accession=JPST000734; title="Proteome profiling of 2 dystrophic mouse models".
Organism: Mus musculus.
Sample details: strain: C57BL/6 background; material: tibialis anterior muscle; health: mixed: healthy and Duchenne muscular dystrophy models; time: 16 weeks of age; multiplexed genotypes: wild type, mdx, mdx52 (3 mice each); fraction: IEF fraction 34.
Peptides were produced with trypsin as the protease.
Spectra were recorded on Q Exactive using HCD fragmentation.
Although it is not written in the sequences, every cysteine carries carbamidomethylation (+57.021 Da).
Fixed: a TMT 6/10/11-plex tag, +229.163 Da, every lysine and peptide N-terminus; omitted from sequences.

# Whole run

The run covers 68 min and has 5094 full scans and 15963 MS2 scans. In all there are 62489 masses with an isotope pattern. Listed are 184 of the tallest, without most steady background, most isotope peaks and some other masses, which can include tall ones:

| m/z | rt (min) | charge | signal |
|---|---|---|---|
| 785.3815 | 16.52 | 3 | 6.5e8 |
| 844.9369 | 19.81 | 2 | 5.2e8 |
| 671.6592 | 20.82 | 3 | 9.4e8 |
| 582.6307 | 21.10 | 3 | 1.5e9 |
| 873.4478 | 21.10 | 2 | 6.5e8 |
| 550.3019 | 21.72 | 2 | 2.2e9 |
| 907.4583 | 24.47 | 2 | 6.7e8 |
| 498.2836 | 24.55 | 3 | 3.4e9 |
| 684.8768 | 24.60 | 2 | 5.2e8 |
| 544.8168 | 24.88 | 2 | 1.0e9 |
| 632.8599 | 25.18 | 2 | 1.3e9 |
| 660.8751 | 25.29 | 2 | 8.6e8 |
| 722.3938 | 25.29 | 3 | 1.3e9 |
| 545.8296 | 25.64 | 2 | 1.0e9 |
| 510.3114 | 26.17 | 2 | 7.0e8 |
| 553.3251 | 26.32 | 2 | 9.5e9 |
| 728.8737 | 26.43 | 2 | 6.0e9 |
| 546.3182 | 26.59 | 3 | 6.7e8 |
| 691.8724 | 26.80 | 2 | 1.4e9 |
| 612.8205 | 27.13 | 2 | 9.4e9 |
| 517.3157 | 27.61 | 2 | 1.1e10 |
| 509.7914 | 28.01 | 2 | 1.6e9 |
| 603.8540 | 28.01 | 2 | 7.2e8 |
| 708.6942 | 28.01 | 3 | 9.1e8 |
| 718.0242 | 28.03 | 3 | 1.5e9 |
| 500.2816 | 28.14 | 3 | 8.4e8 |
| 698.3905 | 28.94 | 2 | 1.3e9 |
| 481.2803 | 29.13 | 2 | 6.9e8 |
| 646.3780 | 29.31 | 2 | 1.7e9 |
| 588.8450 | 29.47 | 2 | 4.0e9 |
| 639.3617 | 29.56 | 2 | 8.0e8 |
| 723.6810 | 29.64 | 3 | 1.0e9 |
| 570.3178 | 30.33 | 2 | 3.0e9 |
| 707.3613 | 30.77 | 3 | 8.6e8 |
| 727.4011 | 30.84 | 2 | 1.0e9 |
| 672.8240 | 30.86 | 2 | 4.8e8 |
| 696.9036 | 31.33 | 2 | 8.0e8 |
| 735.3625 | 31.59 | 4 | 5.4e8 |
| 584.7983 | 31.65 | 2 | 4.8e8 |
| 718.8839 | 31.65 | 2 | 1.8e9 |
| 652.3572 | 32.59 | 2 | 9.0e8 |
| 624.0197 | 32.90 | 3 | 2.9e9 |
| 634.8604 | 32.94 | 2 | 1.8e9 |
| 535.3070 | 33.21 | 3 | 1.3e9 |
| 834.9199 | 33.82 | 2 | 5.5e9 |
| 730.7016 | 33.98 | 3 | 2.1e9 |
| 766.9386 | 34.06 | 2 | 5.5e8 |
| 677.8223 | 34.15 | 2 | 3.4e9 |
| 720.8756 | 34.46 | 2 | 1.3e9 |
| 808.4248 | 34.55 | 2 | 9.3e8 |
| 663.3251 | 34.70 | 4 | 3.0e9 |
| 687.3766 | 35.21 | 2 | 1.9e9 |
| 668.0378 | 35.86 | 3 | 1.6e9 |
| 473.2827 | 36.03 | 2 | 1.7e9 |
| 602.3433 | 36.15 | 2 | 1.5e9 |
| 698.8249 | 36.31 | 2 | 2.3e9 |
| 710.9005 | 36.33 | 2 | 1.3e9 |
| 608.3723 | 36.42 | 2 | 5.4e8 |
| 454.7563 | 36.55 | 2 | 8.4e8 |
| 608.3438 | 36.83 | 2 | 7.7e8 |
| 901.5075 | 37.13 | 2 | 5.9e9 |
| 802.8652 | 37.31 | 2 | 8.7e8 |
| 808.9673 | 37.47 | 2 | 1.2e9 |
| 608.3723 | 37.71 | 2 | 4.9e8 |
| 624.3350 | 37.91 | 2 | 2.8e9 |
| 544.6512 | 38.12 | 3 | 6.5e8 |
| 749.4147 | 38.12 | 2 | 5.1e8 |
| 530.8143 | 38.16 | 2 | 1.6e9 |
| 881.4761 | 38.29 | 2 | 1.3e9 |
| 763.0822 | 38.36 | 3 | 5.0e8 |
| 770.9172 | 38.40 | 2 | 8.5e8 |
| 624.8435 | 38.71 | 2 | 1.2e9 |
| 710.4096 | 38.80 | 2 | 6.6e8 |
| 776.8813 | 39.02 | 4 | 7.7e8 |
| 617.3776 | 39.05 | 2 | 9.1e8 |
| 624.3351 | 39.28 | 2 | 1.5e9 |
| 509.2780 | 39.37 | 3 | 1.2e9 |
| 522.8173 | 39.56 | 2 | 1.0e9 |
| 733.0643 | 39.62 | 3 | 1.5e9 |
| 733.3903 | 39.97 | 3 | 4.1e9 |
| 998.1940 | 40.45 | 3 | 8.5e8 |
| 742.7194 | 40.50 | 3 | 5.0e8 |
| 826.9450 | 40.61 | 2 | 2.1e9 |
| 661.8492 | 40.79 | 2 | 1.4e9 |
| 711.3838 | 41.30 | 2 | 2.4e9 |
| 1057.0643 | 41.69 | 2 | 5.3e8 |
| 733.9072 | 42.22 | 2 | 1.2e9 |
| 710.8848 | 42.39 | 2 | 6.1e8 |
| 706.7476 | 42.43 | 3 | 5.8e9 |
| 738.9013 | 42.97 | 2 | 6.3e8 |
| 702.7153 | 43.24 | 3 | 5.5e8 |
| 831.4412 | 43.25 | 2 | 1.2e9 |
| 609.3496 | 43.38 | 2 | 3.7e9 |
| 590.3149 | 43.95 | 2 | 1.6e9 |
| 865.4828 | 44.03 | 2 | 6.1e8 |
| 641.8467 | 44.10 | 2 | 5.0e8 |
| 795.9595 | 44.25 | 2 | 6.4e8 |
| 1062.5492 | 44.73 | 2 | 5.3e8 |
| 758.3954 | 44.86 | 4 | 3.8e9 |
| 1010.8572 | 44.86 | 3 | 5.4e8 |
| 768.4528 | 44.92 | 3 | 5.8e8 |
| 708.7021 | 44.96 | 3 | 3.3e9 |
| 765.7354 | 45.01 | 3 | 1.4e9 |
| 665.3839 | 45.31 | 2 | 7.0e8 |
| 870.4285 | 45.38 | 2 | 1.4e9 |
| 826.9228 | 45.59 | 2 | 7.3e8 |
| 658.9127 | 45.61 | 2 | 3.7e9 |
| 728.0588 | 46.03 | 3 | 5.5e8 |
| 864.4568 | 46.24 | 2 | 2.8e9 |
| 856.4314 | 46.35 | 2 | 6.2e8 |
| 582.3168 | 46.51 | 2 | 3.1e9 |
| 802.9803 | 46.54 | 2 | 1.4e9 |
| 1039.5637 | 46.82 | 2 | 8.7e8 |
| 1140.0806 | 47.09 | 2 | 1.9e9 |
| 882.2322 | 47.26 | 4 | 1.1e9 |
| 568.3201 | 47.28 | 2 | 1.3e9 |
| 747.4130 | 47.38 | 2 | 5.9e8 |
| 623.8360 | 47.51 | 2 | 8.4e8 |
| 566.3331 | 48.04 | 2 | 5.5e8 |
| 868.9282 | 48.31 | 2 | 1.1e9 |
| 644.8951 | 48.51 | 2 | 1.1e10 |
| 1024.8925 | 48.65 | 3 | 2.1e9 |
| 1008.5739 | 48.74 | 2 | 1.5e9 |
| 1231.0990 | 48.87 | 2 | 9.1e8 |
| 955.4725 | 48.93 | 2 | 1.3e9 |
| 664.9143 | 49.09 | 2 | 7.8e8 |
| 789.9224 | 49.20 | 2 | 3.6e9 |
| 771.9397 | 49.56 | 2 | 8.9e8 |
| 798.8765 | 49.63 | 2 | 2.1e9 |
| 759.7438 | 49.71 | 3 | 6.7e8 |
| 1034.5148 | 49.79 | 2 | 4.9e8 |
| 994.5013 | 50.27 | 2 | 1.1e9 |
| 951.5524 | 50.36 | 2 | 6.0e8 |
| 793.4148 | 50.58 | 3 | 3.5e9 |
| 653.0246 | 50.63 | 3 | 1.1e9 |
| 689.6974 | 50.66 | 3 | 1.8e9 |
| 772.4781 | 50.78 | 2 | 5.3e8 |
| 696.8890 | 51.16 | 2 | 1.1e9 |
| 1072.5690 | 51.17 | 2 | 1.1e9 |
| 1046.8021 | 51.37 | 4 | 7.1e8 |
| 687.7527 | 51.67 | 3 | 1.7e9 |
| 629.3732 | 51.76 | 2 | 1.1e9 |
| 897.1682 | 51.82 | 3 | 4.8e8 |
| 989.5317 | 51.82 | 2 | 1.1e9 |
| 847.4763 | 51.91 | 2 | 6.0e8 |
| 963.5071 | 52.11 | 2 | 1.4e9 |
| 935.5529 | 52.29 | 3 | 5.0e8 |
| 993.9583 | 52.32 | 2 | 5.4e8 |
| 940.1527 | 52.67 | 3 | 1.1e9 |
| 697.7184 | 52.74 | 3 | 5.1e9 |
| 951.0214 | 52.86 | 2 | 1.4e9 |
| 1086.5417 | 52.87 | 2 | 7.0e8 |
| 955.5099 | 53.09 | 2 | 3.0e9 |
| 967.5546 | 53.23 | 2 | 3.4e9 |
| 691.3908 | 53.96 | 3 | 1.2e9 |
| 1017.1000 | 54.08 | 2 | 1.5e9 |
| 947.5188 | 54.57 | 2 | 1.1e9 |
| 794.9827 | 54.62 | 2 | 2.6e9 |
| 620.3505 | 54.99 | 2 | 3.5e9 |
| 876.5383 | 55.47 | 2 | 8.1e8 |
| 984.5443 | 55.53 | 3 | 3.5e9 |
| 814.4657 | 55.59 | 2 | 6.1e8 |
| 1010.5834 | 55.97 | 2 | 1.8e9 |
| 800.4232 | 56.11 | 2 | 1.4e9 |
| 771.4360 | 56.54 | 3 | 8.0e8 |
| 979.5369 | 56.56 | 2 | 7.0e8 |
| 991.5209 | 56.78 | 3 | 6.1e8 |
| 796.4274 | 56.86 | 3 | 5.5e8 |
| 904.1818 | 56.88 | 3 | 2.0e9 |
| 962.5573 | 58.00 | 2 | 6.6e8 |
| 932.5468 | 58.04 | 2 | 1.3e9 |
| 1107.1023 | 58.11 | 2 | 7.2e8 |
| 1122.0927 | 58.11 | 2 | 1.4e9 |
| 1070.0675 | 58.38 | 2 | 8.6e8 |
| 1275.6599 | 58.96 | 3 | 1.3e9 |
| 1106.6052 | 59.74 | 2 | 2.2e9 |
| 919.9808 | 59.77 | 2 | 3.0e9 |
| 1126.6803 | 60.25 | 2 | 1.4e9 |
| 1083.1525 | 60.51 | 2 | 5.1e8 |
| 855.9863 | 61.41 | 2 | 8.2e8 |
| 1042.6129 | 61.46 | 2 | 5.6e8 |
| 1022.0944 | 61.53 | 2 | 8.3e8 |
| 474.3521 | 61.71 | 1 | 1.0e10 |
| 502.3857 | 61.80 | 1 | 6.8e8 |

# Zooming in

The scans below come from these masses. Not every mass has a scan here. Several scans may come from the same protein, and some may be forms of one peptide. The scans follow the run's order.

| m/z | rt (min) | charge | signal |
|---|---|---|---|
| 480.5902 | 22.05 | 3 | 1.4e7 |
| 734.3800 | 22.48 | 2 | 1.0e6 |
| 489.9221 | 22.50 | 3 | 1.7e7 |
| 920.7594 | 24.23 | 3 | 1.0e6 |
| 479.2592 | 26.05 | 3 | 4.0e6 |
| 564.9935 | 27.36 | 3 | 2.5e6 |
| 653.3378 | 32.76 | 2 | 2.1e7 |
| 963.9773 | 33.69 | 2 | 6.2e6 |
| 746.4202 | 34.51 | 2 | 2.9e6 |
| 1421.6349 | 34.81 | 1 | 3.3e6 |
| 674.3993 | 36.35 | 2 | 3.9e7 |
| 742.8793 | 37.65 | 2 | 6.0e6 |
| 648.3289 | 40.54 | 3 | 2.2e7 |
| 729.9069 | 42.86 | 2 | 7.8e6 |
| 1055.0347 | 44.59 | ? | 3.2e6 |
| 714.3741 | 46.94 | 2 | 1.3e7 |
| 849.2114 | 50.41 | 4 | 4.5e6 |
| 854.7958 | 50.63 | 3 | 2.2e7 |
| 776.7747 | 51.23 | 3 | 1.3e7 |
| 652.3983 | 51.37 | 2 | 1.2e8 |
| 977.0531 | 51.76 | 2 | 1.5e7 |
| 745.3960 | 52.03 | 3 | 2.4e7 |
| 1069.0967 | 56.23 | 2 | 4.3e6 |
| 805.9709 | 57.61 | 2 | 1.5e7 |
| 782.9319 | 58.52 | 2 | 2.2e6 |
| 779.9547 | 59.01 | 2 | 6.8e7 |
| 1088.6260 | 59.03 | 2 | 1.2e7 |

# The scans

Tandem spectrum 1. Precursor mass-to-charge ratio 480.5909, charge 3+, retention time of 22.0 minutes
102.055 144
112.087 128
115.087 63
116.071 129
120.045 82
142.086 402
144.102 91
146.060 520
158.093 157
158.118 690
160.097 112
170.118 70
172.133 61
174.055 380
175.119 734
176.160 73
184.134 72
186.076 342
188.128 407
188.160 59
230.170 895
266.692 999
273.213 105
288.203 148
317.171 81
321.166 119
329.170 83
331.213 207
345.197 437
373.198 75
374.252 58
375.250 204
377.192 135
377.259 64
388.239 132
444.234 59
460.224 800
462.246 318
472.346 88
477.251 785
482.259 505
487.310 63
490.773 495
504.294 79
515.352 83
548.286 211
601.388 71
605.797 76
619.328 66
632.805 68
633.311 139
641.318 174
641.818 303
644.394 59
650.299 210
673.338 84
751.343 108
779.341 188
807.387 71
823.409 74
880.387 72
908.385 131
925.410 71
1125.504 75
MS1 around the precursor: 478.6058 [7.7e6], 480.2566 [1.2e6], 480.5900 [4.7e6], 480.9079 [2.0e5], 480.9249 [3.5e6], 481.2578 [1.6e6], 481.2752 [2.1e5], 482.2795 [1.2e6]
Top candidate: DDW[Trp->Kynurenin]EEKR
Reliability: fairly confident
Fragment assignments:
immonium E: 102.055
immonium R-NH3: 112.087
y1-NH3: 158.093
y1: 175.119
whole tag: 230.170
y2^2: 266.692
y3^2: 331.213
b1: 345.197
b2: 460.224
y5-NH3^2: 482.259
y5^2: 490.773
y2-NH3: 515.352
y6^2: 548.286
y3-NH3: 644.394
b3: 650.299
a4: 751.343
b4: 779.341
a5: 880.387
b5: 908.385

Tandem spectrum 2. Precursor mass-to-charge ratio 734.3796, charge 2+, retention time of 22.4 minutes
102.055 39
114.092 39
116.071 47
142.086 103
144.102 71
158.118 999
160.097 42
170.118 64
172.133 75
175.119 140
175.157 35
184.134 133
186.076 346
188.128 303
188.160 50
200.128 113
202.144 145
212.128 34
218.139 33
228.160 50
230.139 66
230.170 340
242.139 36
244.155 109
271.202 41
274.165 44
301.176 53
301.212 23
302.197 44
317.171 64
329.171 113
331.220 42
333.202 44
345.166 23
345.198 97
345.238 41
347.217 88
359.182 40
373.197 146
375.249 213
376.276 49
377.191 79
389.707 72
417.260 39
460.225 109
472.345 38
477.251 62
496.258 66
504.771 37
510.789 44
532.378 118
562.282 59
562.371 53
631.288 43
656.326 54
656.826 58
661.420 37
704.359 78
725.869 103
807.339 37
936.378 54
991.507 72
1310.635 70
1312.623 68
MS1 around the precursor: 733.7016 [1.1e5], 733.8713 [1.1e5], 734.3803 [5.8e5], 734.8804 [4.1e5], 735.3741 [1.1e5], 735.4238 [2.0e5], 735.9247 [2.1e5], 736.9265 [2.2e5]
Compared with scan 1, the neutral mass is about 27.99 Da heavier. Shared peaks include scan 1's b1, b2 and y1. Moved by the same mass, divided by the ion's charge: that scan's b4 to 807.339, b5 to 936.378, y5^2 to 504.771, y6^2 to 562.282.
Top candidate: DDW[Dioxidation]EEKR
Reliability: fairly confident
Fragment assignments:
immonium E: 102.055
y1: 175.119
whole tag: 230.170
b1: 345.198
b2: 460.225
y5-NH3^2: 496.258
y5^2: 504.771
y2: 532.378
y6^2: 562.282
y3: 661.420
parent-NH3^2: 725.869
b4: 807.339
b5: 936.378
y5-NH3: 991.507

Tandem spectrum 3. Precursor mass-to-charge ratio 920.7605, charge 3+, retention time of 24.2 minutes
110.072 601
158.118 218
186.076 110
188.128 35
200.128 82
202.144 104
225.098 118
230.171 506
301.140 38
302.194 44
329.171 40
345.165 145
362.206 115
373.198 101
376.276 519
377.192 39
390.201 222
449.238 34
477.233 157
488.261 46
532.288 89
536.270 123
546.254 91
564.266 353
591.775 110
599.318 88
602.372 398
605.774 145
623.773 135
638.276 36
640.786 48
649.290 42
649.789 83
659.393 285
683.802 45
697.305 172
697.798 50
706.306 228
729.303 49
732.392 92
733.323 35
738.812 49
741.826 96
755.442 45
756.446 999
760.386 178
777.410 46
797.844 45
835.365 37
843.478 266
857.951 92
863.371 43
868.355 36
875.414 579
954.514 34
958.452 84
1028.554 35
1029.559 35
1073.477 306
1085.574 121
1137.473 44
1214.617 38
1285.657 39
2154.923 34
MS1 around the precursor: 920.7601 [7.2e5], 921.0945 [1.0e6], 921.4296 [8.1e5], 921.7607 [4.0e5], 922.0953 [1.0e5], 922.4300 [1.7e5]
Top candidate: CSSPVDM[Oxidation]DHSNAEGGQSPGPEK
Reliability: confident
Fragment assignments:
immonium H: 110.072
int HS: 225.098
whole tag: 230.171
a1: 362.206
y1: 376.276
b1: 390.201
a2: 449.238
b2: 477.233
a3: 536.270
b3-H2O: 546.254
b3: 564.266
y3: 602.372
y4: 659.393
b11-H2O^2: 729.303
a5: 732.392
y5: 756.446
b5: 760.386
y6: 843.478
b6: 875.414
y7-NH3: 954.514
b7-CH4SO: 958.452
y8: 1028.554
y8 13C: 1029.559
b8-CH4SO: 1073.477
y9: 1085.574
b8: 1137.473
y10: 1214.617
y11: 1285.657

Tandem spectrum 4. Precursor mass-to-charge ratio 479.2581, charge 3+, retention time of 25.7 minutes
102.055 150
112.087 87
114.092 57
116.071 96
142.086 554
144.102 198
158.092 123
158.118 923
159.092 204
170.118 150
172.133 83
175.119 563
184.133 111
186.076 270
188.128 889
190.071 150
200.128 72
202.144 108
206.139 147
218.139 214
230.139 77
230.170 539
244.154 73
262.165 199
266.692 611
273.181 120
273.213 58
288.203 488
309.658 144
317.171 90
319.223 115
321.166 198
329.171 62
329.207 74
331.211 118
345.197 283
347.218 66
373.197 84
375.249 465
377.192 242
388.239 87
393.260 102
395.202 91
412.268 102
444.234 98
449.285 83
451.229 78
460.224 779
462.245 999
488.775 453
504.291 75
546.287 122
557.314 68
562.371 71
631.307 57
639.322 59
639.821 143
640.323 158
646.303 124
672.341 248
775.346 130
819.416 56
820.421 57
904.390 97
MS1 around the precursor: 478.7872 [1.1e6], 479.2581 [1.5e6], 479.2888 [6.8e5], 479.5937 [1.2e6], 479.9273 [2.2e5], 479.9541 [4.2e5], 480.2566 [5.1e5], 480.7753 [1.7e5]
Compared with scan 1, this peptide measures about 4.00 Da lighter. Recurring here: that scan's b1, b2, y1, y2^2 and y3^2. Shifted by that mass, divided by the ion's charge: that scan's b3 to 646.303, b4 to 775.346, b5 to 904.390, y5^2 to 488.775, y6^2 to 546.287.
Top candidate: DDWEEKR
Reliability: confident
Fragment assignments:
immonium E: 102.055
immonium R-NH3: 112.087
y1-NH3: 158.092
immonium W: 159.092
y1: 175.119
whole tag: 230.170
y2^2: 266.692
y3^2: 331.211
b1: 345.197
b2: 460.224
y5^2: 488.775
y6^2: 546.287
b3: 646.303
b4: 775.346
b5: 904.390

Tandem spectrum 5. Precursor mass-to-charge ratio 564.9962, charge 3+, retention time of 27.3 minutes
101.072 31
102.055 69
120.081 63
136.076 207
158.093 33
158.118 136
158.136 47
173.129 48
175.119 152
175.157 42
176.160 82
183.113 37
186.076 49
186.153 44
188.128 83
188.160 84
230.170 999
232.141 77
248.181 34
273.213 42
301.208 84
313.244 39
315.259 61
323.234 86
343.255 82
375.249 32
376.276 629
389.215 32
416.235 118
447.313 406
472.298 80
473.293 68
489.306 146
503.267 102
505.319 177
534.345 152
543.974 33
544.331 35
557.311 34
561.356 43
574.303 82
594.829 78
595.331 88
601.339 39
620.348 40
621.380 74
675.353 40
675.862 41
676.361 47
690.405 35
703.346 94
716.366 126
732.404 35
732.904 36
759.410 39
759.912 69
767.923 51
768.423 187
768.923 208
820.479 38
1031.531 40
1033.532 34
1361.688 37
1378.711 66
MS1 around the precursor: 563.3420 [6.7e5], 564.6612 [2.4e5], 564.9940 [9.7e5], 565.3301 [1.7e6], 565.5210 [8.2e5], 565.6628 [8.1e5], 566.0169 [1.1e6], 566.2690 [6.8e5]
Top candidate: LEEDKDEK
Reliability: confident
Fragment assignments:
immonium E: 102.055
whole tag: 230.170
a1: 315.259
b1: 343.255
y1: 376.276
b2: 472.298
y4^2: 489.306
y2: 505.319
b6^2: 594.829
b6^2 13C: 595.331
b3: 601.339
y3: 620.348
y7^2: 675.862
y7^2 13C: 676.361
b4: 716.366

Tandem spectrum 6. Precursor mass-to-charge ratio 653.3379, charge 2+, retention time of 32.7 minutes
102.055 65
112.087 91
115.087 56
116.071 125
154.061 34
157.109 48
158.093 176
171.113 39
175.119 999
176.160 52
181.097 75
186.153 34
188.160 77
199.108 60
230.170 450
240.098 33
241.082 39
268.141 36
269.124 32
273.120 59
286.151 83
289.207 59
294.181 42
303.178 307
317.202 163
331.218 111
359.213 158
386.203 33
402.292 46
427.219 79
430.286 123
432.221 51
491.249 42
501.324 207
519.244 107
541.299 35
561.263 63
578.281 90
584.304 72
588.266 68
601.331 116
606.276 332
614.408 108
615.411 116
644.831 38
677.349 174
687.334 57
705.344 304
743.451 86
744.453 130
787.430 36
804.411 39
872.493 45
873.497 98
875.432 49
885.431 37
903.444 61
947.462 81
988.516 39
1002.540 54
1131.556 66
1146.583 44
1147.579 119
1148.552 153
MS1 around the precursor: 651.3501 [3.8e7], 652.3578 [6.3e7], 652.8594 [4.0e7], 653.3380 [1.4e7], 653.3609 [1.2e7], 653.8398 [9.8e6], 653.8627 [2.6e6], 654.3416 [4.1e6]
Top candidate: ECSVPTLDR
Reliability: confident
Fragment assignments:
immonium E: 102.055
immonium R-NH3: 112.087
y1-H2O: 157.109
y1-NH3: 158.093
int PT-CO: 171.113
y1: 175.119
int PT-H2O: 181.097
int PT: 199.108
whole tag: 230.170
y2-NH3: 273.120
a1: 331.218
b1: 359.213
y3-NH3: 386.203
int PTLD: 427.219
a2: 491.249
b2: 519.244
a3: 578.281
y5-NH3: 584.304
b3-H2O: 588.266
y5: 601.331
b3: 606.276
parent-NH3^2: 644.831
a4: 677.349
b4-H2O: 687.334
b4: 705.344
y7: 787.430
b6-H2O: 885.431
b6: 903.444
y8: 947.462
b8: 1131.556
Likely co-fragmented peptide: SLALEEEQR/2 at m/z 652.36, with y2 303.178, b2 430.286, y3 432.221, b3 501.324, y4 561.263, b4 614.408, b5 743.451, b6 872.493

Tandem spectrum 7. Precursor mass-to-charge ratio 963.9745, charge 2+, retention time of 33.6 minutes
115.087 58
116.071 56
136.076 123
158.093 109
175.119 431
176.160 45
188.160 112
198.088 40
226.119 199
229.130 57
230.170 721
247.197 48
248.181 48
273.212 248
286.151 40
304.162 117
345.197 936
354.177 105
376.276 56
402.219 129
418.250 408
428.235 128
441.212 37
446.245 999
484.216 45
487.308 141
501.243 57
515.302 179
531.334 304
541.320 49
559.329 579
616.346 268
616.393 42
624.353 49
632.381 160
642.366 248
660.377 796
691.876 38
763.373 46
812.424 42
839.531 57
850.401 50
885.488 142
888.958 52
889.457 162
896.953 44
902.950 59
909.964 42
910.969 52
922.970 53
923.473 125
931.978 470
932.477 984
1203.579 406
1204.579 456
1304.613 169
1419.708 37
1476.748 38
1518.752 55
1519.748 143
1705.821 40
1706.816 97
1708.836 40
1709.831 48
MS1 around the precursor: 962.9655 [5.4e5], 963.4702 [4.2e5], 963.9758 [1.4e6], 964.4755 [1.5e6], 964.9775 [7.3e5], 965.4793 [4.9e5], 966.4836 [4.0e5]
Top candidate: DTITPQQSYVNM[Oxidation]ER
Reliability: confident
Fragment assignments:
immonium Y: 136.076
y1-NH3: 158.093
y1: 175.119
int PQ: 226.119
whole tag: 230.170
y2-H2O: 286.151
y2: 304.162
b1: 345.197
int PQQ: 354.177
a2: 418.250
b2-H2O: 428.235
int PQQS: 441.212
b2: 446.245
y4-CH4SO: 501.243
a3: 531.334
b3-H2O: 541.320
b3: 559.329
a4: 632.381
b4-H2O: 642.366
b4: 660.377
y6-CH4SO: 763.373
y7-CH4SO: 850.401
b6: 885.488
parent-CH4SO^2: 931.978
parent-CH4SO^2 13C: 932.477
y10-CH4SO: 1203.579
y10-CH4SO 13C: 1204.579
b11: 1476.748
y13-CH4SO: 1518.752

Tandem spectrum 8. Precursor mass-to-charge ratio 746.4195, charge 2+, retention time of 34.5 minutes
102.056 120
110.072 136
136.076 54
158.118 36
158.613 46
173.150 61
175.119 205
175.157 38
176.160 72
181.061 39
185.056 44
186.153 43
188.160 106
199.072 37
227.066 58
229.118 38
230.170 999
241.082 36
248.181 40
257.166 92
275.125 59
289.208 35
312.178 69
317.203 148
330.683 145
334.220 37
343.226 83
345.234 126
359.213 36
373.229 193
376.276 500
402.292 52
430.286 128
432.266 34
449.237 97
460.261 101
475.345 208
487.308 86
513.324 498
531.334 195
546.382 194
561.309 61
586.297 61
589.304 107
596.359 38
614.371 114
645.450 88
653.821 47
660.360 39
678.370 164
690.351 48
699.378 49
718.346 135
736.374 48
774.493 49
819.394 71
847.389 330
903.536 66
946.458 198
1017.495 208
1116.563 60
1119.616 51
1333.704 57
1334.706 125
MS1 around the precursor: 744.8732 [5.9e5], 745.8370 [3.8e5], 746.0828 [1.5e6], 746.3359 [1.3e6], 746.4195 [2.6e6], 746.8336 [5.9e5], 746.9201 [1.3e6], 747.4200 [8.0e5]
Top candidate: E[Methyl]SEEEVAVK
Reliability: fairly confident
Fragment assignments:
immonium E: 102.056
whole tag: 230.170
a1: 345.234
b1: 373.229
y1: 376.276
a2: 432.266
b2: 460.261
y2: 475.345
y3: 546.382
a3: 561.309
b3: 589.304
y4: 645.450
a4: 690.351
b4: 718.346
y5: 774.493
a5: 819.394
b5: 847.389
y6: 903.536
b6: 946.458
b7: 1017.495
b8: 1116.563
y8: 1119.616

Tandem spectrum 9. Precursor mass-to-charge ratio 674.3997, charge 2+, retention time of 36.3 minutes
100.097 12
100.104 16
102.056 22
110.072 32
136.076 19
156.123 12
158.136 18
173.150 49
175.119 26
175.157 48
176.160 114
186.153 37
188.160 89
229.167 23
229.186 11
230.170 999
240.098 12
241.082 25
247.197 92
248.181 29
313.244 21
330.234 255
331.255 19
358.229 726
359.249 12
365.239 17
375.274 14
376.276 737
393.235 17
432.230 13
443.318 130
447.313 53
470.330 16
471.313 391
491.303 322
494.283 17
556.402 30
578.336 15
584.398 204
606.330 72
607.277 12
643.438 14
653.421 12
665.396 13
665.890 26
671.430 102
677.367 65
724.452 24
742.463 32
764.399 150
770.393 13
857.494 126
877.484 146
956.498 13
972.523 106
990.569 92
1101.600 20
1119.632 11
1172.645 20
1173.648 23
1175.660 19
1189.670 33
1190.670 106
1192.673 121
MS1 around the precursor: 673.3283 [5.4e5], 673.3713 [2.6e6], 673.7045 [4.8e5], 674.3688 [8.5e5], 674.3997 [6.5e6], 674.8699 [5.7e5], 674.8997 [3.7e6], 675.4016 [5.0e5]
Top candidate: QILSADDK
Reliability: confident
Fragment assignments:
whole tag: 230.170
a1: 330.234
b1: 358.229
y1-NH3: 359.249
y1: 376.276
a2: 443.318
b2: 471.313
y2: 491.303
a3: 556.402
b3: 584.398
y3: 606.330
a4: 643.438
b4-H2O: 653.421
parent-H2O^2: 665.396
parent-NH3^2: 665.890
b4: 671.430
y4: 677.367
b5-H2O: 724.452
b5: 742.463
y5: 764.399
b6: 857.494
y6: 877.484
b7: 972.523
y7: 990.569

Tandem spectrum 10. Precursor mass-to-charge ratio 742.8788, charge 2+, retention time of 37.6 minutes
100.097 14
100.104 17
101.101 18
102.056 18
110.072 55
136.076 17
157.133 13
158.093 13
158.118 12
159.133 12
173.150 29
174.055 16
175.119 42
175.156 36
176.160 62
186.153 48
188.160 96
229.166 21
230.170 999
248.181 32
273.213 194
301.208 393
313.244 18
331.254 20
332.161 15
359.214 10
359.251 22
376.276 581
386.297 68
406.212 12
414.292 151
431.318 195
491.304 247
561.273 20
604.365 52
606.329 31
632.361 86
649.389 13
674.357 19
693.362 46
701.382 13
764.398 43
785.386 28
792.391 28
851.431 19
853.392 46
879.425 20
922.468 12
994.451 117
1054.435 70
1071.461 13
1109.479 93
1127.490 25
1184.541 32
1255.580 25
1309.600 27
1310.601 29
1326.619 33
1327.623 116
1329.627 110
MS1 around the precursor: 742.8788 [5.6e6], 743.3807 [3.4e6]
Top candidate: ALW[Dioxidation]CSDDK
Reliability: fairly confident
Fragment assignments:
whole tag: 230.170
a1: 273.213
b1: 301.208
int LW[Dioxidation]: 332.161
y1-NH3: 359.251
y1: 376.276
a2: 386.297
b2: 414.292
y2: 491.304
a3: 604.365
y3: 606.329
b3: 632.361
y4: 693.362
a4: 764.398
b4: 792.391
a5: 851.431
y5: 853.392
b5: 879.425
b6: 994.451
y6-NH3: 1054.435
y6: 1071.461
b7: 1109.479
y7: 1184.541

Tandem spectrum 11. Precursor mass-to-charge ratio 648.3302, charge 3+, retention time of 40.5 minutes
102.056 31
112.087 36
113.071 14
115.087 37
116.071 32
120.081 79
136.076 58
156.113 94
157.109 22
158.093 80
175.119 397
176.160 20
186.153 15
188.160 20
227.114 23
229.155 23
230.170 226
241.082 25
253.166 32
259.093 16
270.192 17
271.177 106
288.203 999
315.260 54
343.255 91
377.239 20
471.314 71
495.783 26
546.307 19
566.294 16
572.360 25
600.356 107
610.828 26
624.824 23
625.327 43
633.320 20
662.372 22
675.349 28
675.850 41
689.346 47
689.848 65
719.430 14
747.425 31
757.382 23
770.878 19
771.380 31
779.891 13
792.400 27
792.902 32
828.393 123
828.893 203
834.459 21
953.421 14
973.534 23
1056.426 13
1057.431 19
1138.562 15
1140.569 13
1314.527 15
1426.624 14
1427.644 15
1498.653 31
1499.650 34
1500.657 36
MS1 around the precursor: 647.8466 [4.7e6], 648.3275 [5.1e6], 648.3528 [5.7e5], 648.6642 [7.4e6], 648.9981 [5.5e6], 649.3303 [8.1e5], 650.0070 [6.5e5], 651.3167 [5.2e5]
Top candidate: LQEFSREEEYDIR
Reliability: confident
Fragment assignments:
immonium E: 102.056
immonium R-NH3: 112.087
immonium F: 120.081
immonium Y: 136.076
y1-H2O: 157.109
y1-NH3: 158.093
y1: 175.119
whole tag: 230.170
int EE-H2O: 241.082
int EE: 259.093
y2-H2O: 270.192
y2-NH3: 271.177
y2: 288.203
a1: 315.260
b1: 343.255
b2: 471.314
b6^2: 495.783
y4: 566.294
a3: 572.360
b3: 600.356
b8^2: 624.824
b9^2: 689.346
b9^2 13C: 689.848
a4: 719.430
b4: 747.425
b10^2: 770.878
b10^2 13C: 771.380
b11^2: 828.393
b11^2 13C: 828.893
b5: 834.459
y7: 953.421
b6-NH3: 973.534

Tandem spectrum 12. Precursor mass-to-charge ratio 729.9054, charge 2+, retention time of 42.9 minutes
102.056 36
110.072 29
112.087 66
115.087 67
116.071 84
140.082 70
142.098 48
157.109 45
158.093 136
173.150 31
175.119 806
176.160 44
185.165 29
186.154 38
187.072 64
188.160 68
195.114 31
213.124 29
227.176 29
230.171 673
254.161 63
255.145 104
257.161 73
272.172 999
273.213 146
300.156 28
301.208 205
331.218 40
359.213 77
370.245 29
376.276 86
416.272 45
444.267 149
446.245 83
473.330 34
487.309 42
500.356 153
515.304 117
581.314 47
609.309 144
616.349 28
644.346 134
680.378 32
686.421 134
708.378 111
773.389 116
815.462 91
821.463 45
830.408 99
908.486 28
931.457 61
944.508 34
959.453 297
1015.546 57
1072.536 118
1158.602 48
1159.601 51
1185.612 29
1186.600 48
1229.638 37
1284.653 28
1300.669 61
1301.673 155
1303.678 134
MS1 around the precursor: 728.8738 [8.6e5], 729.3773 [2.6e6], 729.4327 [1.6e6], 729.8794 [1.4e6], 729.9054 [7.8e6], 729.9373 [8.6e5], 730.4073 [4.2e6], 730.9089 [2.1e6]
Top candidate: AE[Methyl]AEEGELLVR
Reliability: fairly confident
Fragment assignments:
immonium E: 102.056
immonium R-NH3: 112.087
y1-H2O: 157.109
y1-NH3: 158.093
y1: 175.119
int EG: 187.072
int LL: 227.176
whole tag: 230.171
y2-NH3: 257.161
a1: 273.213
int GEL: 300.156
b1: 301.208
y3-NH3: 370.245
a2: 416.272
b2: 444.267
a3: 487.309
y4: 500.356
b3: 515.304
a4: 616.349
b4: 644.346
y6: 686.421
b5: 773.389
y7: 815.462
b6: 830.408
a7: 931.457
y8: 944.508
b7: 959.453
y9: 1015.546
b8: 1072.536
y10: 1158.602
y10 13C: 1159.601
b9: 1185.612

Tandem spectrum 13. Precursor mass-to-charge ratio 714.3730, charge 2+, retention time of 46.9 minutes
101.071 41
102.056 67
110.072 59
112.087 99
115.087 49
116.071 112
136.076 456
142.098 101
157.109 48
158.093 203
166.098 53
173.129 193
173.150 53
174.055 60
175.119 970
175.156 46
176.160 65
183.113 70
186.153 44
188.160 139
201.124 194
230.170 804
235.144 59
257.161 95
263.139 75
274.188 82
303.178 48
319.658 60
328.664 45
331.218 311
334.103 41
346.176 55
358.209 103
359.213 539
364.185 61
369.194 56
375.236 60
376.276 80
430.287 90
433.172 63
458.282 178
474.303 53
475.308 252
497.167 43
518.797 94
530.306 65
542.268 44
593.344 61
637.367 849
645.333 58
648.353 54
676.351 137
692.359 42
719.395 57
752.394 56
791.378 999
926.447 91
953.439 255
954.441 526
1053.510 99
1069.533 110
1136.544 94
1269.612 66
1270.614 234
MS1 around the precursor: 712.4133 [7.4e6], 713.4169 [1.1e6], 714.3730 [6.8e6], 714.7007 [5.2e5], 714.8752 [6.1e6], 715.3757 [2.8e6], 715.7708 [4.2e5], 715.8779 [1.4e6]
Top candidate: EVW[Dioxidation]DYVTVR
Reliability: fairly confident
Fragment assignments:
immonium E: 102.056
immonium R-NH3: 112.087
immonium Y: 136.076
y1-H2O: 157.109
y1-NH3: 158.093
int VT-CO: 173.129
y1: 175.119
int VT-H2O: 183.113
int VT: 201.124
whole tag: 230.170
int YV-CO: 235.144
y2-NH3: 257.161
int YV: 263.139
y2: 274.188
a1: 331.218
int W[Dioxidation]D: 334.103
int YVT-H2O: 346.176
y3-NH3: 358.209
b1: 359.213
int YVT: 364.185
y3: 375.236
a2: 430.287
int VW[Dioxidation]D: 433.172
b2: 458.282
y4: 474.303
int W[Dioxidation]DY: 497.167
y5: 637.367
a3: 648.353
b3: 676.351
y6: 752.394
b4: 791.378
a5: 926.447
y7-NH3: 953.439
b5: 954.441
b6: 1053.510
y8: 1069.533
b7-H2O: 1136.544

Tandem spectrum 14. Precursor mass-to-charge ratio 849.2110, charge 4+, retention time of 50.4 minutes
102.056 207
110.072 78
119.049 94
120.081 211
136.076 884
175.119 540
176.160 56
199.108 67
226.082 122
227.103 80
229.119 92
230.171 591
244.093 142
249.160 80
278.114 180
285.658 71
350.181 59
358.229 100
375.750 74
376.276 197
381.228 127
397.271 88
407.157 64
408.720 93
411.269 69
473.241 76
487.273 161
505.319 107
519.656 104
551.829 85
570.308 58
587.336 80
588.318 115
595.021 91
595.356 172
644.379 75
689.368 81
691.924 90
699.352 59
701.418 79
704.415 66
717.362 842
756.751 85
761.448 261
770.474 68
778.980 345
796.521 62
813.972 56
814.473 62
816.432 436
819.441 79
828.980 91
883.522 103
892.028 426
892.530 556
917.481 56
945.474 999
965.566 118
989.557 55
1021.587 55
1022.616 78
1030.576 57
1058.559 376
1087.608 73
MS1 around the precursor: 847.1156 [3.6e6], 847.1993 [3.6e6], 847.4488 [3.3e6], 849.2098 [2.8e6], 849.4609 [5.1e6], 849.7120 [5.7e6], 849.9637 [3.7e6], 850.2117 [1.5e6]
Top candidate: QETEVELYNEFPEPIKLDKNDR
Reliability: confident
Fragment assignments:
immonium E: 102.056
immonium F: 120.081
immonium Y: 136.076
y1: 175.119
int PE-CO: 199.108
int NE-H2O: 226.082
int PE: 227.103
int EV: 229.119
whole tag: 230.171
int NE: 244.093
int YN: 278.114
b1: 358.229
y4^2: 381.228
int YNE: 407.157
b2: 487.273
y9^3: 519.656
b3-H2O: 570.308
int DKN: 587.336
b3: 588.318
y11^3: 595.021
y11^3 13C: 595.356
a4: 689.368
b4-H2O: 699.352
b4: 717.362
y4: 761.448
y9-NH3^2: 770.474
y9^2: 778.980
b5: 816.432
y11-NH3^2: 883.522
y11^2: 892.028
y11^2 13C: 892.530
a6: 917.481
b6: 945.474
y12^2: 965.566
y6: 989.557
b7: 1058.559

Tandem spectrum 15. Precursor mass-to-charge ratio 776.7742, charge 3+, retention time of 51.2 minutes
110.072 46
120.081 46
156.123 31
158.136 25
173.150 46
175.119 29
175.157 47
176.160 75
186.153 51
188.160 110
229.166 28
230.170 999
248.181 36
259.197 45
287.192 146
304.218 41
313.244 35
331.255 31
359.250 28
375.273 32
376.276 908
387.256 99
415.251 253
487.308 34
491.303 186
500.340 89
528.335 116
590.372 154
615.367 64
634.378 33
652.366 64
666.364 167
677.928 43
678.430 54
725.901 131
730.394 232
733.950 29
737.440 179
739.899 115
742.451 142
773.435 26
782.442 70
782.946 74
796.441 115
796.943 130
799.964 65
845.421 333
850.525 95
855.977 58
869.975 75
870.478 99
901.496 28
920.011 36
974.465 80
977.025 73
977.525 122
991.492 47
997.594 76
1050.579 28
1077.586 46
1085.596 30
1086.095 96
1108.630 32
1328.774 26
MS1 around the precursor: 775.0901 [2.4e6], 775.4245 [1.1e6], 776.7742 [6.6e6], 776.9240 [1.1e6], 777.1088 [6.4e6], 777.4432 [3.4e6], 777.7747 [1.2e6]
Top candidate: GQLSDDEKFLFVDK
Reliability: confident
Fragment assignments:
immonium F: 120.081
whole tag: 230.170
a1: 259.197
b1: 287.192
y1-NH3: 359.250
y1: 376.276
a2: 387.256
b2: 415.251
int EK: 487.308
y2: 491.303
a3: 500.340
b3: 528.335
y3: 590.372
b4: 615.367
int EKF: 634.378
b8^2: 666.364
y7^2: 677.928
y7^2 13C: 678.430
b5: 730.394
y4: 737.440
b9^2: 739.899
y8^2: 742.451
b10^2: 796.441
b10^2 13C: 796.943
y9^2: 799.964
b6: 845.421
y5: 850.525
b11^2: 869.975
b11^2 13C: 870.478
b7: 974.465
b13^2: 977.025
b13^2 13C: 977.525
y6: 997.594

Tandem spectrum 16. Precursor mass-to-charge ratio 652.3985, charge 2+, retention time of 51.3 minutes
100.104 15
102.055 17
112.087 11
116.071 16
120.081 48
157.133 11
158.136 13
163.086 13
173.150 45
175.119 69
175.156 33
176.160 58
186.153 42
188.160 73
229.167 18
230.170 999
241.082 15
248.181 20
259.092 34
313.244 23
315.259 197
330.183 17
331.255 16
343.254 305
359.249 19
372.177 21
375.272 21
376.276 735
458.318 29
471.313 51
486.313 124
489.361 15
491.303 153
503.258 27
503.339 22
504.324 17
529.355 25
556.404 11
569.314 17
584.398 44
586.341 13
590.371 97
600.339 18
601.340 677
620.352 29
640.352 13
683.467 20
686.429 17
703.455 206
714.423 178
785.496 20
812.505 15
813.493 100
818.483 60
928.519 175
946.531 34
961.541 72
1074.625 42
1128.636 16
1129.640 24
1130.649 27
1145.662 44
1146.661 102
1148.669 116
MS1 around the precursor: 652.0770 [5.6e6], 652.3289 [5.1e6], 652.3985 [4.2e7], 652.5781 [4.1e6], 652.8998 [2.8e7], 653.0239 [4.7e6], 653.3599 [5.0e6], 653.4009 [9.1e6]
Top candidate: LEELVDK
Reliability: confident
Fragment assignments:
immonium E: 102.055
whole tag: 230.170
int EE-H2O: 241.082
int EE: 259.092
a1: 315.259
b1: 343.254
y1-NH3: 359.249
int EEL: 372.177
y1: 376.276
y2: 491.303
y3: 590.371
b3: 601.340
y4-NH3: 686.429
y4: 703.455
b4: 714.423
a5: 785.496
b5: 813.493
b6: 928.519
y6: 961.541

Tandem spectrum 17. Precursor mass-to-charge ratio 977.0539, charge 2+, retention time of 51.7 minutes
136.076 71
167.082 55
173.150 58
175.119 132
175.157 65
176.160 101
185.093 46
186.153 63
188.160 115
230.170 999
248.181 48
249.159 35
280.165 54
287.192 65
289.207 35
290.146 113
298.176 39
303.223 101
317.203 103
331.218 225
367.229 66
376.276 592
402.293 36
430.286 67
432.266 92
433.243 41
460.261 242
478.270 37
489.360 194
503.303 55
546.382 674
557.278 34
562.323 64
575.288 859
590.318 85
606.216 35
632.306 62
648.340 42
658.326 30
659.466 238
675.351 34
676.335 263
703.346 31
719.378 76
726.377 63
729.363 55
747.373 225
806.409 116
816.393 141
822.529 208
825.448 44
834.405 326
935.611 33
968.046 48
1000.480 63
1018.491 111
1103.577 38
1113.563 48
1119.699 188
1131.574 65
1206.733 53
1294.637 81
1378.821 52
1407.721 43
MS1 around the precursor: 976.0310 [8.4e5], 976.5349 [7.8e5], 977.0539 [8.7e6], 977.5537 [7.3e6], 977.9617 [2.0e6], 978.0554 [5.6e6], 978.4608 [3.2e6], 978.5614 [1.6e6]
Top candidate: TEDTASPSIYIGLK
Reliability: confident
Fragment assignments:
immonium Y: 136.076
int SP-H2O: 167.082
int SP: 185.093
whole tag: 230.170
int PSI-H2O: 280.165
int PSI: 298.176
a1: 303.223
b1: 331.218
y1: 376.276
a2: 432.266
b2: 460.261
y2: 489.360
y3: 546.382
b3-H2O: 557.278
b3: 575.288
a4: 648.340
b4-H2O: 658.326
y4: 659.466
b4: 676.335
a5: 719.378
b5-H2O: 729.363
b5: 747.373
a6: 806.409
b6-H2O: 816.393
y5: 822.529
b6: 834.405
y6: 935.611
parent-H2O^2: 968.046
b8-H2O: 1000.480
b8: 1018.491
a9: 1103.577
b9-H2O: 1113.563
y8: 1119.699
b9: 1131.574
y9: 1206.733
b10: 1294.637
y11: 1378.821
b11: 1407.721

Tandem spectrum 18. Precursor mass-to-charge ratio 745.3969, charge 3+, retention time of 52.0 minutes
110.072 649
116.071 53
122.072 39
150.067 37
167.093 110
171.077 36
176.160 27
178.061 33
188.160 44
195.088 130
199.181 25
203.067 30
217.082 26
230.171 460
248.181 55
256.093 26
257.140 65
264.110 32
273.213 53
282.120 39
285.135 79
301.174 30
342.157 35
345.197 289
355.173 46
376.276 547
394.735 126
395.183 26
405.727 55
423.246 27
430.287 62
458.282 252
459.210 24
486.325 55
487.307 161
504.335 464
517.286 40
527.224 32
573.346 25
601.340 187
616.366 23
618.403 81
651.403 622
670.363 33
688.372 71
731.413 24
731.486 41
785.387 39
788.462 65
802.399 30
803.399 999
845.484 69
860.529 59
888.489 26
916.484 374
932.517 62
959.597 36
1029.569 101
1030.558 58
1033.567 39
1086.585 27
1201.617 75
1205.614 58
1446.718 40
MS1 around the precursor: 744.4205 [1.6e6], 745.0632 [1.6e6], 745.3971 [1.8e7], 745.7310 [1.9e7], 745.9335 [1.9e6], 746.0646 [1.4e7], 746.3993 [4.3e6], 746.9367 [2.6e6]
Top candidate: DLE[Methyl]SDIIGDTSGHFQK
Reliability: fairly confident
Fragment assignments:
immonium H: 110.072
int GH-CO: 167.093
int GH: 195.088
int SD: 203.067
int DT: 217.082
whole tag: 230.171
int HF-CO: 257.140
int SGH-H2O: 264.110
int SGH: 282.120
int HF: 285.135
int GHF: 342.157
b1: 345.197
y1: 376.276
y4^2: 394.735
y5^2: 423.246
a2: 430.287
b2: 458.282
int LE[Methyl]SD: 459.210
y2-H2O: 486.325
y2-NH3: 487.307
y2: 504.335
y7^2: 517.286
a3: 573.346
b3: 601.340
y3: 651.403
b4-H2O: 670.363
b4: 688.372
b5-H2O: 785.387
y4: 788.462
b5: 803.399
y5: 845.484
a6: 888.489
b6: 916.484
y6: 932.517
b7: 1029.569
y7: 1033.567
b8: 1086.585
b9: 1201.617
y9: 1205.614
b12: 1446.718

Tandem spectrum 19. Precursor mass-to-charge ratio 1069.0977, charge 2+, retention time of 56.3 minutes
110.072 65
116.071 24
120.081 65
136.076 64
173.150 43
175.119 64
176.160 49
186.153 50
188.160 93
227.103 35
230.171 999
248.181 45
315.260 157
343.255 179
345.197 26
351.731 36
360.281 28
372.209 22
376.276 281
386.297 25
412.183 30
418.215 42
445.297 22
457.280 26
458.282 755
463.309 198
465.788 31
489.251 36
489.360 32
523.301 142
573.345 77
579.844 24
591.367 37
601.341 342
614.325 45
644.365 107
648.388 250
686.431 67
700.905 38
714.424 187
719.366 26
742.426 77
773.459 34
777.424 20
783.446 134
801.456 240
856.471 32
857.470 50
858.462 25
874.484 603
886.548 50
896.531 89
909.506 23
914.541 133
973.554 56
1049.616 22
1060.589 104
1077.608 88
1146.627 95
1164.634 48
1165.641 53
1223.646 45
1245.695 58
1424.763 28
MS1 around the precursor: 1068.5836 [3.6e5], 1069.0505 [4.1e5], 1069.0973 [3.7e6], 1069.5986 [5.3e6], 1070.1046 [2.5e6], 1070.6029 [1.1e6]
Top candidate: IDE[Methyl]LSLYSVPEGQSK
Reliability: fairly confident
Fragment assignments:
immonium Y: 136.076
int PE: 227.103
whole tag: 230.171
a1: 315.260
b1: 343.255
y1: 376.276
int PEGQ: 412.183
y2-H2O: 445.297
b2: 458.282
y2: 463.309
a3: 573.345
y3: 591.367
b3: 601.341
y4: 648.388
a4: 686.431
b4: 714.424
a5: 773.459
y5: 777.424
b5-H2O: 783.446
b5: 801.456
y6-H2O: 856.471
y6: 874.484
a6: 886.548
b6-H2O: 896.531
b6: 914.541
y7: 973.554
a7: 1049.616
y8: 1060.589
b7: 1077.608
b8-H2O: 1146.627
b8: 1164.634
b8 13C: 1165.641
y9: 1223.646
b9-H2O: 1245.695

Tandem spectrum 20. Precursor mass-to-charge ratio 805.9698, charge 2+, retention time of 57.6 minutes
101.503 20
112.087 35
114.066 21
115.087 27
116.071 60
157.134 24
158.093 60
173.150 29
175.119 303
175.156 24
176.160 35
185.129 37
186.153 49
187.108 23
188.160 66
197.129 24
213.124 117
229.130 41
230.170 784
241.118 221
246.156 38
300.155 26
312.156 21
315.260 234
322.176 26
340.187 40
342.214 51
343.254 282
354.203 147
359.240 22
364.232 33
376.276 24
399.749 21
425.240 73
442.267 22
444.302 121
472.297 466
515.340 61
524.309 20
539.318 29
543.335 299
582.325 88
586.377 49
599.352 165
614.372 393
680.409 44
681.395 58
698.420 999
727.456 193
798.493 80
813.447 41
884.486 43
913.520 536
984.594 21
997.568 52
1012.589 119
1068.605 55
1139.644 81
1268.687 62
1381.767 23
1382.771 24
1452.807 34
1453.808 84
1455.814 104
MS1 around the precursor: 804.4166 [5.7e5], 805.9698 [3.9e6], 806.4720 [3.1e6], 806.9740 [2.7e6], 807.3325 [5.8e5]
Top candidate: LEAALADVPE[Methyl]LAR
Reliability: fairly confident
Fragment assignments:
immonium R-NH3: 112.087
int AL-CO: 157.134
y1-NH3: 158.093
y1: 175.119
int AL: 185.129
int VP: 197.129
int PE[Methyl]-CO: 213.124
y2-NH3: 229.130
whole tag: 230.170
int PE[Methyl]: 241.118
y2: 246.156
int LAD: 300.155
int DVP: 312.156
a1: 315.260
int VPE[Methyl]-H2O: 322.176
int VPE[Methyl]: 340.187
y3-NH3: 342.214
b1: 343.254
int PE[Methyl]L: 354.203
y3: 359.240
int PE[Methyl]LA: 425.240
a2: 444.302
b2: 472.297
a3: 515.340
b3: 543.335
y5-NH3: 582.325
a4: 586.377
y5: 599.352
b4: 614.372
y6-H2O: 680.409
y6-NH3: 681.395
y6: 698.420
b5: 727.456
b6: 798.493
y7: 813.447
y8: 884.486
b7: 913.520
a8: 984.594
y9: 997.568
b8: 1012.589
y10: 1068.605
y11: 1139.644
y12: 1268.687

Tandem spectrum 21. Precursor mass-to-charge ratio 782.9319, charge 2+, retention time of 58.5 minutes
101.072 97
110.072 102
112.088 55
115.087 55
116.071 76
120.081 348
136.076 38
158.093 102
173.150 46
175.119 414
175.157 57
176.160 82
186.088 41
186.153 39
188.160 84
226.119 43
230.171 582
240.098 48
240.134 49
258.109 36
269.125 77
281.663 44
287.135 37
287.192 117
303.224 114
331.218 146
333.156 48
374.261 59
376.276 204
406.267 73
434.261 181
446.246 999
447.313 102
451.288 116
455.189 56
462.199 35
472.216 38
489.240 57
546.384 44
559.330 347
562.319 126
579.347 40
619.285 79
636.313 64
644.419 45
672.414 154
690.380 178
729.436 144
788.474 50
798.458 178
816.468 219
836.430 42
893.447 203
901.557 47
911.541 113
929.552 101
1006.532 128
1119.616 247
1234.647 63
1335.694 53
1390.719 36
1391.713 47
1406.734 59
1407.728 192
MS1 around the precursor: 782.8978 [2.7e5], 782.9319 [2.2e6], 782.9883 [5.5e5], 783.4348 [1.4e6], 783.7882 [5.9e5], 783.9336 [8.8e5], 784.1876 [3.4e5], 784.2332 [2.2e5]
Top candidate: TDLLGSIFGQER
Reliability: confident
Fragment assignments:
immonium Q: 101.072
immonium R-NH3: 112.088
immonium F: 120.081
y1-NH3: 158.093
y1: 175.119
int GQ: 186.088
whole tag: 230.171
int QE-H2O: 240.098
int QE: 258.109
y2-NH3: 287.135
a1: 303.224
b1: 331.218
int FGQ: 333.156
b2: 446.246
int FGQE: 462.199
y4-NH3: 472.216
y4: 489.240
b3: 559.330
y5-NH3: 619.285
y5: 636.313
a4: 644.419
b4: 672.414
b5: 729.436
a6: 788.474
b6-H2O: 798.458
b6: 816.468
y7: 836.430
y8: 893.447
a7: 901.557
b7-H2O: 911.541
b7: 929.552
y9: 1006.532
y10: 1119.616
y11: 1234.647

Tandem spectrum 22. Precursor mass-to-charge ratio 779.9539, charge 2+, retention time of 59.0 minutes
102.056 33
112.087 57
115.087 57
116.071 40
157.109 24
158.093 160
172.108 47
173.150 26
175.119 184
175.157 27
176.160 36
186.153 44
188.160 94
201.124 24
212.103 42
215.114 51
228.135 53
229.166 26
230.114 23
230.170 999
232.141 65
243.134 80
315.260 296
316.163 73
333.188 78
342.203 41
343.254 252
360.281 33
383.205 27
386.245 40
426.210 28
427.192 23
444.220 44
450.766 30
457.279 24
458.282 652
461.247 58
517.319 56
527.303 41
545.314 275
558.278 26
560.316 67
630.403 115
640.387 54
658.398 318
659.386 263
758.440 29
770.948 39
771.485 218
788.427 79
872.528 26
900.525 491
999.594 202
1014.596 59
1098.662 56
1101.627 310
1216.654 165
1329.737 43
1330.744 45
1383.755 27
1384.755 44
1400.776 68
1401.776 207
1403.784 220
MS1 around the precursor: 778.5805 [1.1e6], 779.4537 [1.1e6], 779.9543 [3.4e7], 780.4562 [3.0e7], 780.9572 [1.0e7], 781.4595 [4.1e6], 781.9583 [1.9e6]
Top candidate: IDSILEVVQTGR
Reliability: confident
Fragment assignments:
immonium E: 102.056
immonium R-NH3: 112.087
y1-H2O: 157.109
y1-NH3: 158.093
y1: 175.119
int SI: 201.124
int QT-H2O: 212.103
y2-NH3: 215.114
int VQ: 228.135
int QT: 230.114
whole tag: 230.170
y2: 232.141
int LE: 243.134
a1: 315.260
y3-NH3: 316.163
y3: 333.188
int LEV: 342.203
b1: 343.254
y4-NH3: 444.220
b2: 458.282
y4: 461.247
a3: 517.319
b3-H2O: 527.303
b3: 545.314
y5: 560.316
a4: 630.403
b4-H2O: 640.387
b4: 658.398
y6: 659.386
parent-H2O^2: 770.948
b5: 771.485
y7: 788.427
a6: 872.528
b6: 900.525
b7: 999.594
y9: 1014.596
b8: 1098.662
y10: 1101.627
y11: 1216.654

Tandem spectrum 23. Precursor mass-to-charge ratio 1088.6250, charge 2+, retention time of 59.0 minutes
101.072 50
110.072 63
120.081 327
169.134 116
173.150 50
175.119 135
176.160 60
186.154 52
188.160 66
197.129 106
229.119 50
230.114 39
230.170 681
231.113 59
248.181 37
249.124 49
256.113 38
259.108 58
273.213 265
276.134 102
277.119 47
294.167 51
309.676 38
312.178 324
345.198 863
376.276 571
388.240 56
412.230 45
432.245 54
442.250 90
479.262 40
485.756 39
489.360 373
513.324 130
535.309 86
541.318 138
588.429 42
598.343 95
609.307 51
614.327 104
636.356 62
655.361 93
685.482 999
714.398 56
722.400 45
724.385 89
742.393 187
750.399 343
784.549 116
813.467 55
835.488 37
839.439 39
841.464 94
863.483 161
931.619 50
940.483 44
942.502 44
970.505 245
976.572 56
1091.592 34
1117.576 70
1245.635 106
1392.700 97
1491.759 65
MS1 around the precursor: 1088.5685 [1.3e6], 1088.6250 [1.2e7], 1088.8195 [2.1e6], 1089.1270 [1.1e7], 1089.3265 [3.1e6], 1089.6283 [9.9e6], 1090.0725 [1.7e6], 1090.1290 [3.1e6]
Top candidate: DPVGGSVEFQFVPVLK
Reliability: confident
Fragment assignments:
immonium Q: 101.072
immonium F: 120.081
int PV-CO: 169.134
int PV: 197.129
int VE: 229.119
whole tag: 230.170
int EF-CO: 249.124
int EF-H2O: 259.108
int FQ: 276.134
int EF: 277.119
b1: 345.198
y1: 376.276
b2: 442.250
y2: 489.360
a3: 513.324
b3: 541.318
y3: 588.429
b4: 598.343
b5: 655.361
y4: 685.482
a6: 714.398
b6-H2O: 724.385
b6: 742.393
y5: 784.549
a7: 813.467
b7: 841.464
y6: 931.619
b8: 970.505
b9: 1117.576
b10: 1245.635
b11: 1392.700
b12: 1491.759

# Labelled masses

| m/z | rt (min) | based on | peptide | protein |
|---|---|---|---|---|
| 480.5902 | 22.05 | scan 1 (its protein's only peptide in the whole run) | DDW[Trp->Kynurenin]EEKR | Matr3 (rests on one peptide) |
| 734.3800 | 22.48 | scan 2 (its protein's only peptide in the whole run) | DDW[Dioxidation]EEKR | Matr3 (rests on one peptide) |
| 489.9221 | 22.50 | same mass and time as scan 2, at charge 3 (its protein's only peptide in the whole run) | DDW[Dioxidation]EEKR | Matr3 (rests on one peptide) |
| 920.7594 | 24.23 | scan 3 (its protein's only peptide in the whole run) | CSSPVDM[Oxidation]DHSNAEGGQSPGPEK | Ppp6r2 (rests on one peptide) |
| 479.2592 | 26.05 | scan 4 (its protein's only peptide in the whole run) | DDWEEKR | Matr3 (rests on one peptide) |
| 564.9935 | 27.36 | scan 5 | LEEDKDEK | Rai14 |
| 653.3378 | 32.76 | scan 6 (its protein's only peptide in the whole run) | ECSVPTLDR | Cfh (rests on one peptide) |
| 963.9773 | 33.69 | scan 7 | DTITPQQSYVNM[Oxidation]ER | Pals2 |
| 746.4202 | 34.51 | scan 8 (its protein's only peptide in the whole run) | E[Methyl]SEEEVAVK | Hrc (rests on one peptide) |
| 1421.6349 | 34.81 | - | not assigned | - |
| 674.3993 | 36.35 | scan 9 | QILSADDK | Strap |
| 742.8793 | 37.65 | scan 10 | ALW[Dioxidation]CSDDK | Strap |
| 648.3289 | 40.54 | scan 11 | LQEFSREEEYDIR | Trim16 |
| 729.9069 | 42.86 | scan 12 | AE[Methyl]AEEGELLVR | Ryr1 |
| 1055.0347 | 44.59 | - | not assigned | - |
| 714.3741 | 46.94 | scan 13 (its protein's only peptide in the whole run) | EVW[Dioxidation]DYVTVR | Scpep1 (rests on one peptide) |
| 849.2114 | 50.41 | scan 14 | QETEVELYNEFPEPIKLDKNDR | Rab7a |
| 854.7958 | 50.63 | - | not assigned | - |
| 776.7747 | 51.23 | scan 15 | GQLSDDEKFLFVDK | Myh11 |
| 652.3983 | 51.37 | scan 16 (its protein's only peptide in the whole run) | LEELVDK | Cfap57 (or a close relative) (rests on one peptide) |
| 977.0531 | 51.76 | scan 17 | TEDTASPSIYIGLK | Trim16 |
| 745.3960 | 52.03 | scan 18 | DLE[Methyl]SDIIGDTSGHFQK | Anxa6 |
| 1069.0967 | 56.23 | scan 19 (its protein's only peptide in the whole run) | IDE[Methyl]LSLYSVPEGQSK | Apoo (rests on one peptide) |
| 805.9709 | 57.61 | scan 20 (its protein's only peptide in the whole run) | LEAALADVPE[Methyl]LAR | Gbe1 (rests on one peptide) |
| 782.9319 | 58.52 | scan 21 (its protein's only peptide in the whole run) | TDLLGSIFGQER | Syne3 (rests on one peptide) |
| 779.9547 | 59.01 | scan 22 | IDSILEVVQTGR | Pals2 |
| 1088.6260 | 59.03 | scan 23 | DPVGGSVEFQFVPVLK | Ryr1 (or a close relative) |

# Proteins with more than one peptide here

- Scans 7 and 22: 2 peptides of Protein PALS2 (Pals2, Q9JLB0). These scans cover residues 210-223 and 432-443 of its 553 residues.
- Scans 9 and 10: 2 peptides of Serine-threonine kinase receptor-associated protein (Strap, Q9Z1Z2). These scans cover residues 149-164 of its 350 residues.
- Scans 11 and 17: 2 peptides of Tripartite motif-containing protein 16 (Trim16, Q99PP9). These scans cover residues 283-296 and 324-336 of its 556 residues.
- Scans 12 and 23: 2 peptides of Ryanodine receptor 1 (Ryr1, E9PZQ0). These scans cover residues 1830-1845 and 3386-3396 of its 5035 residues. 1 of the peptides could also come from a close relative.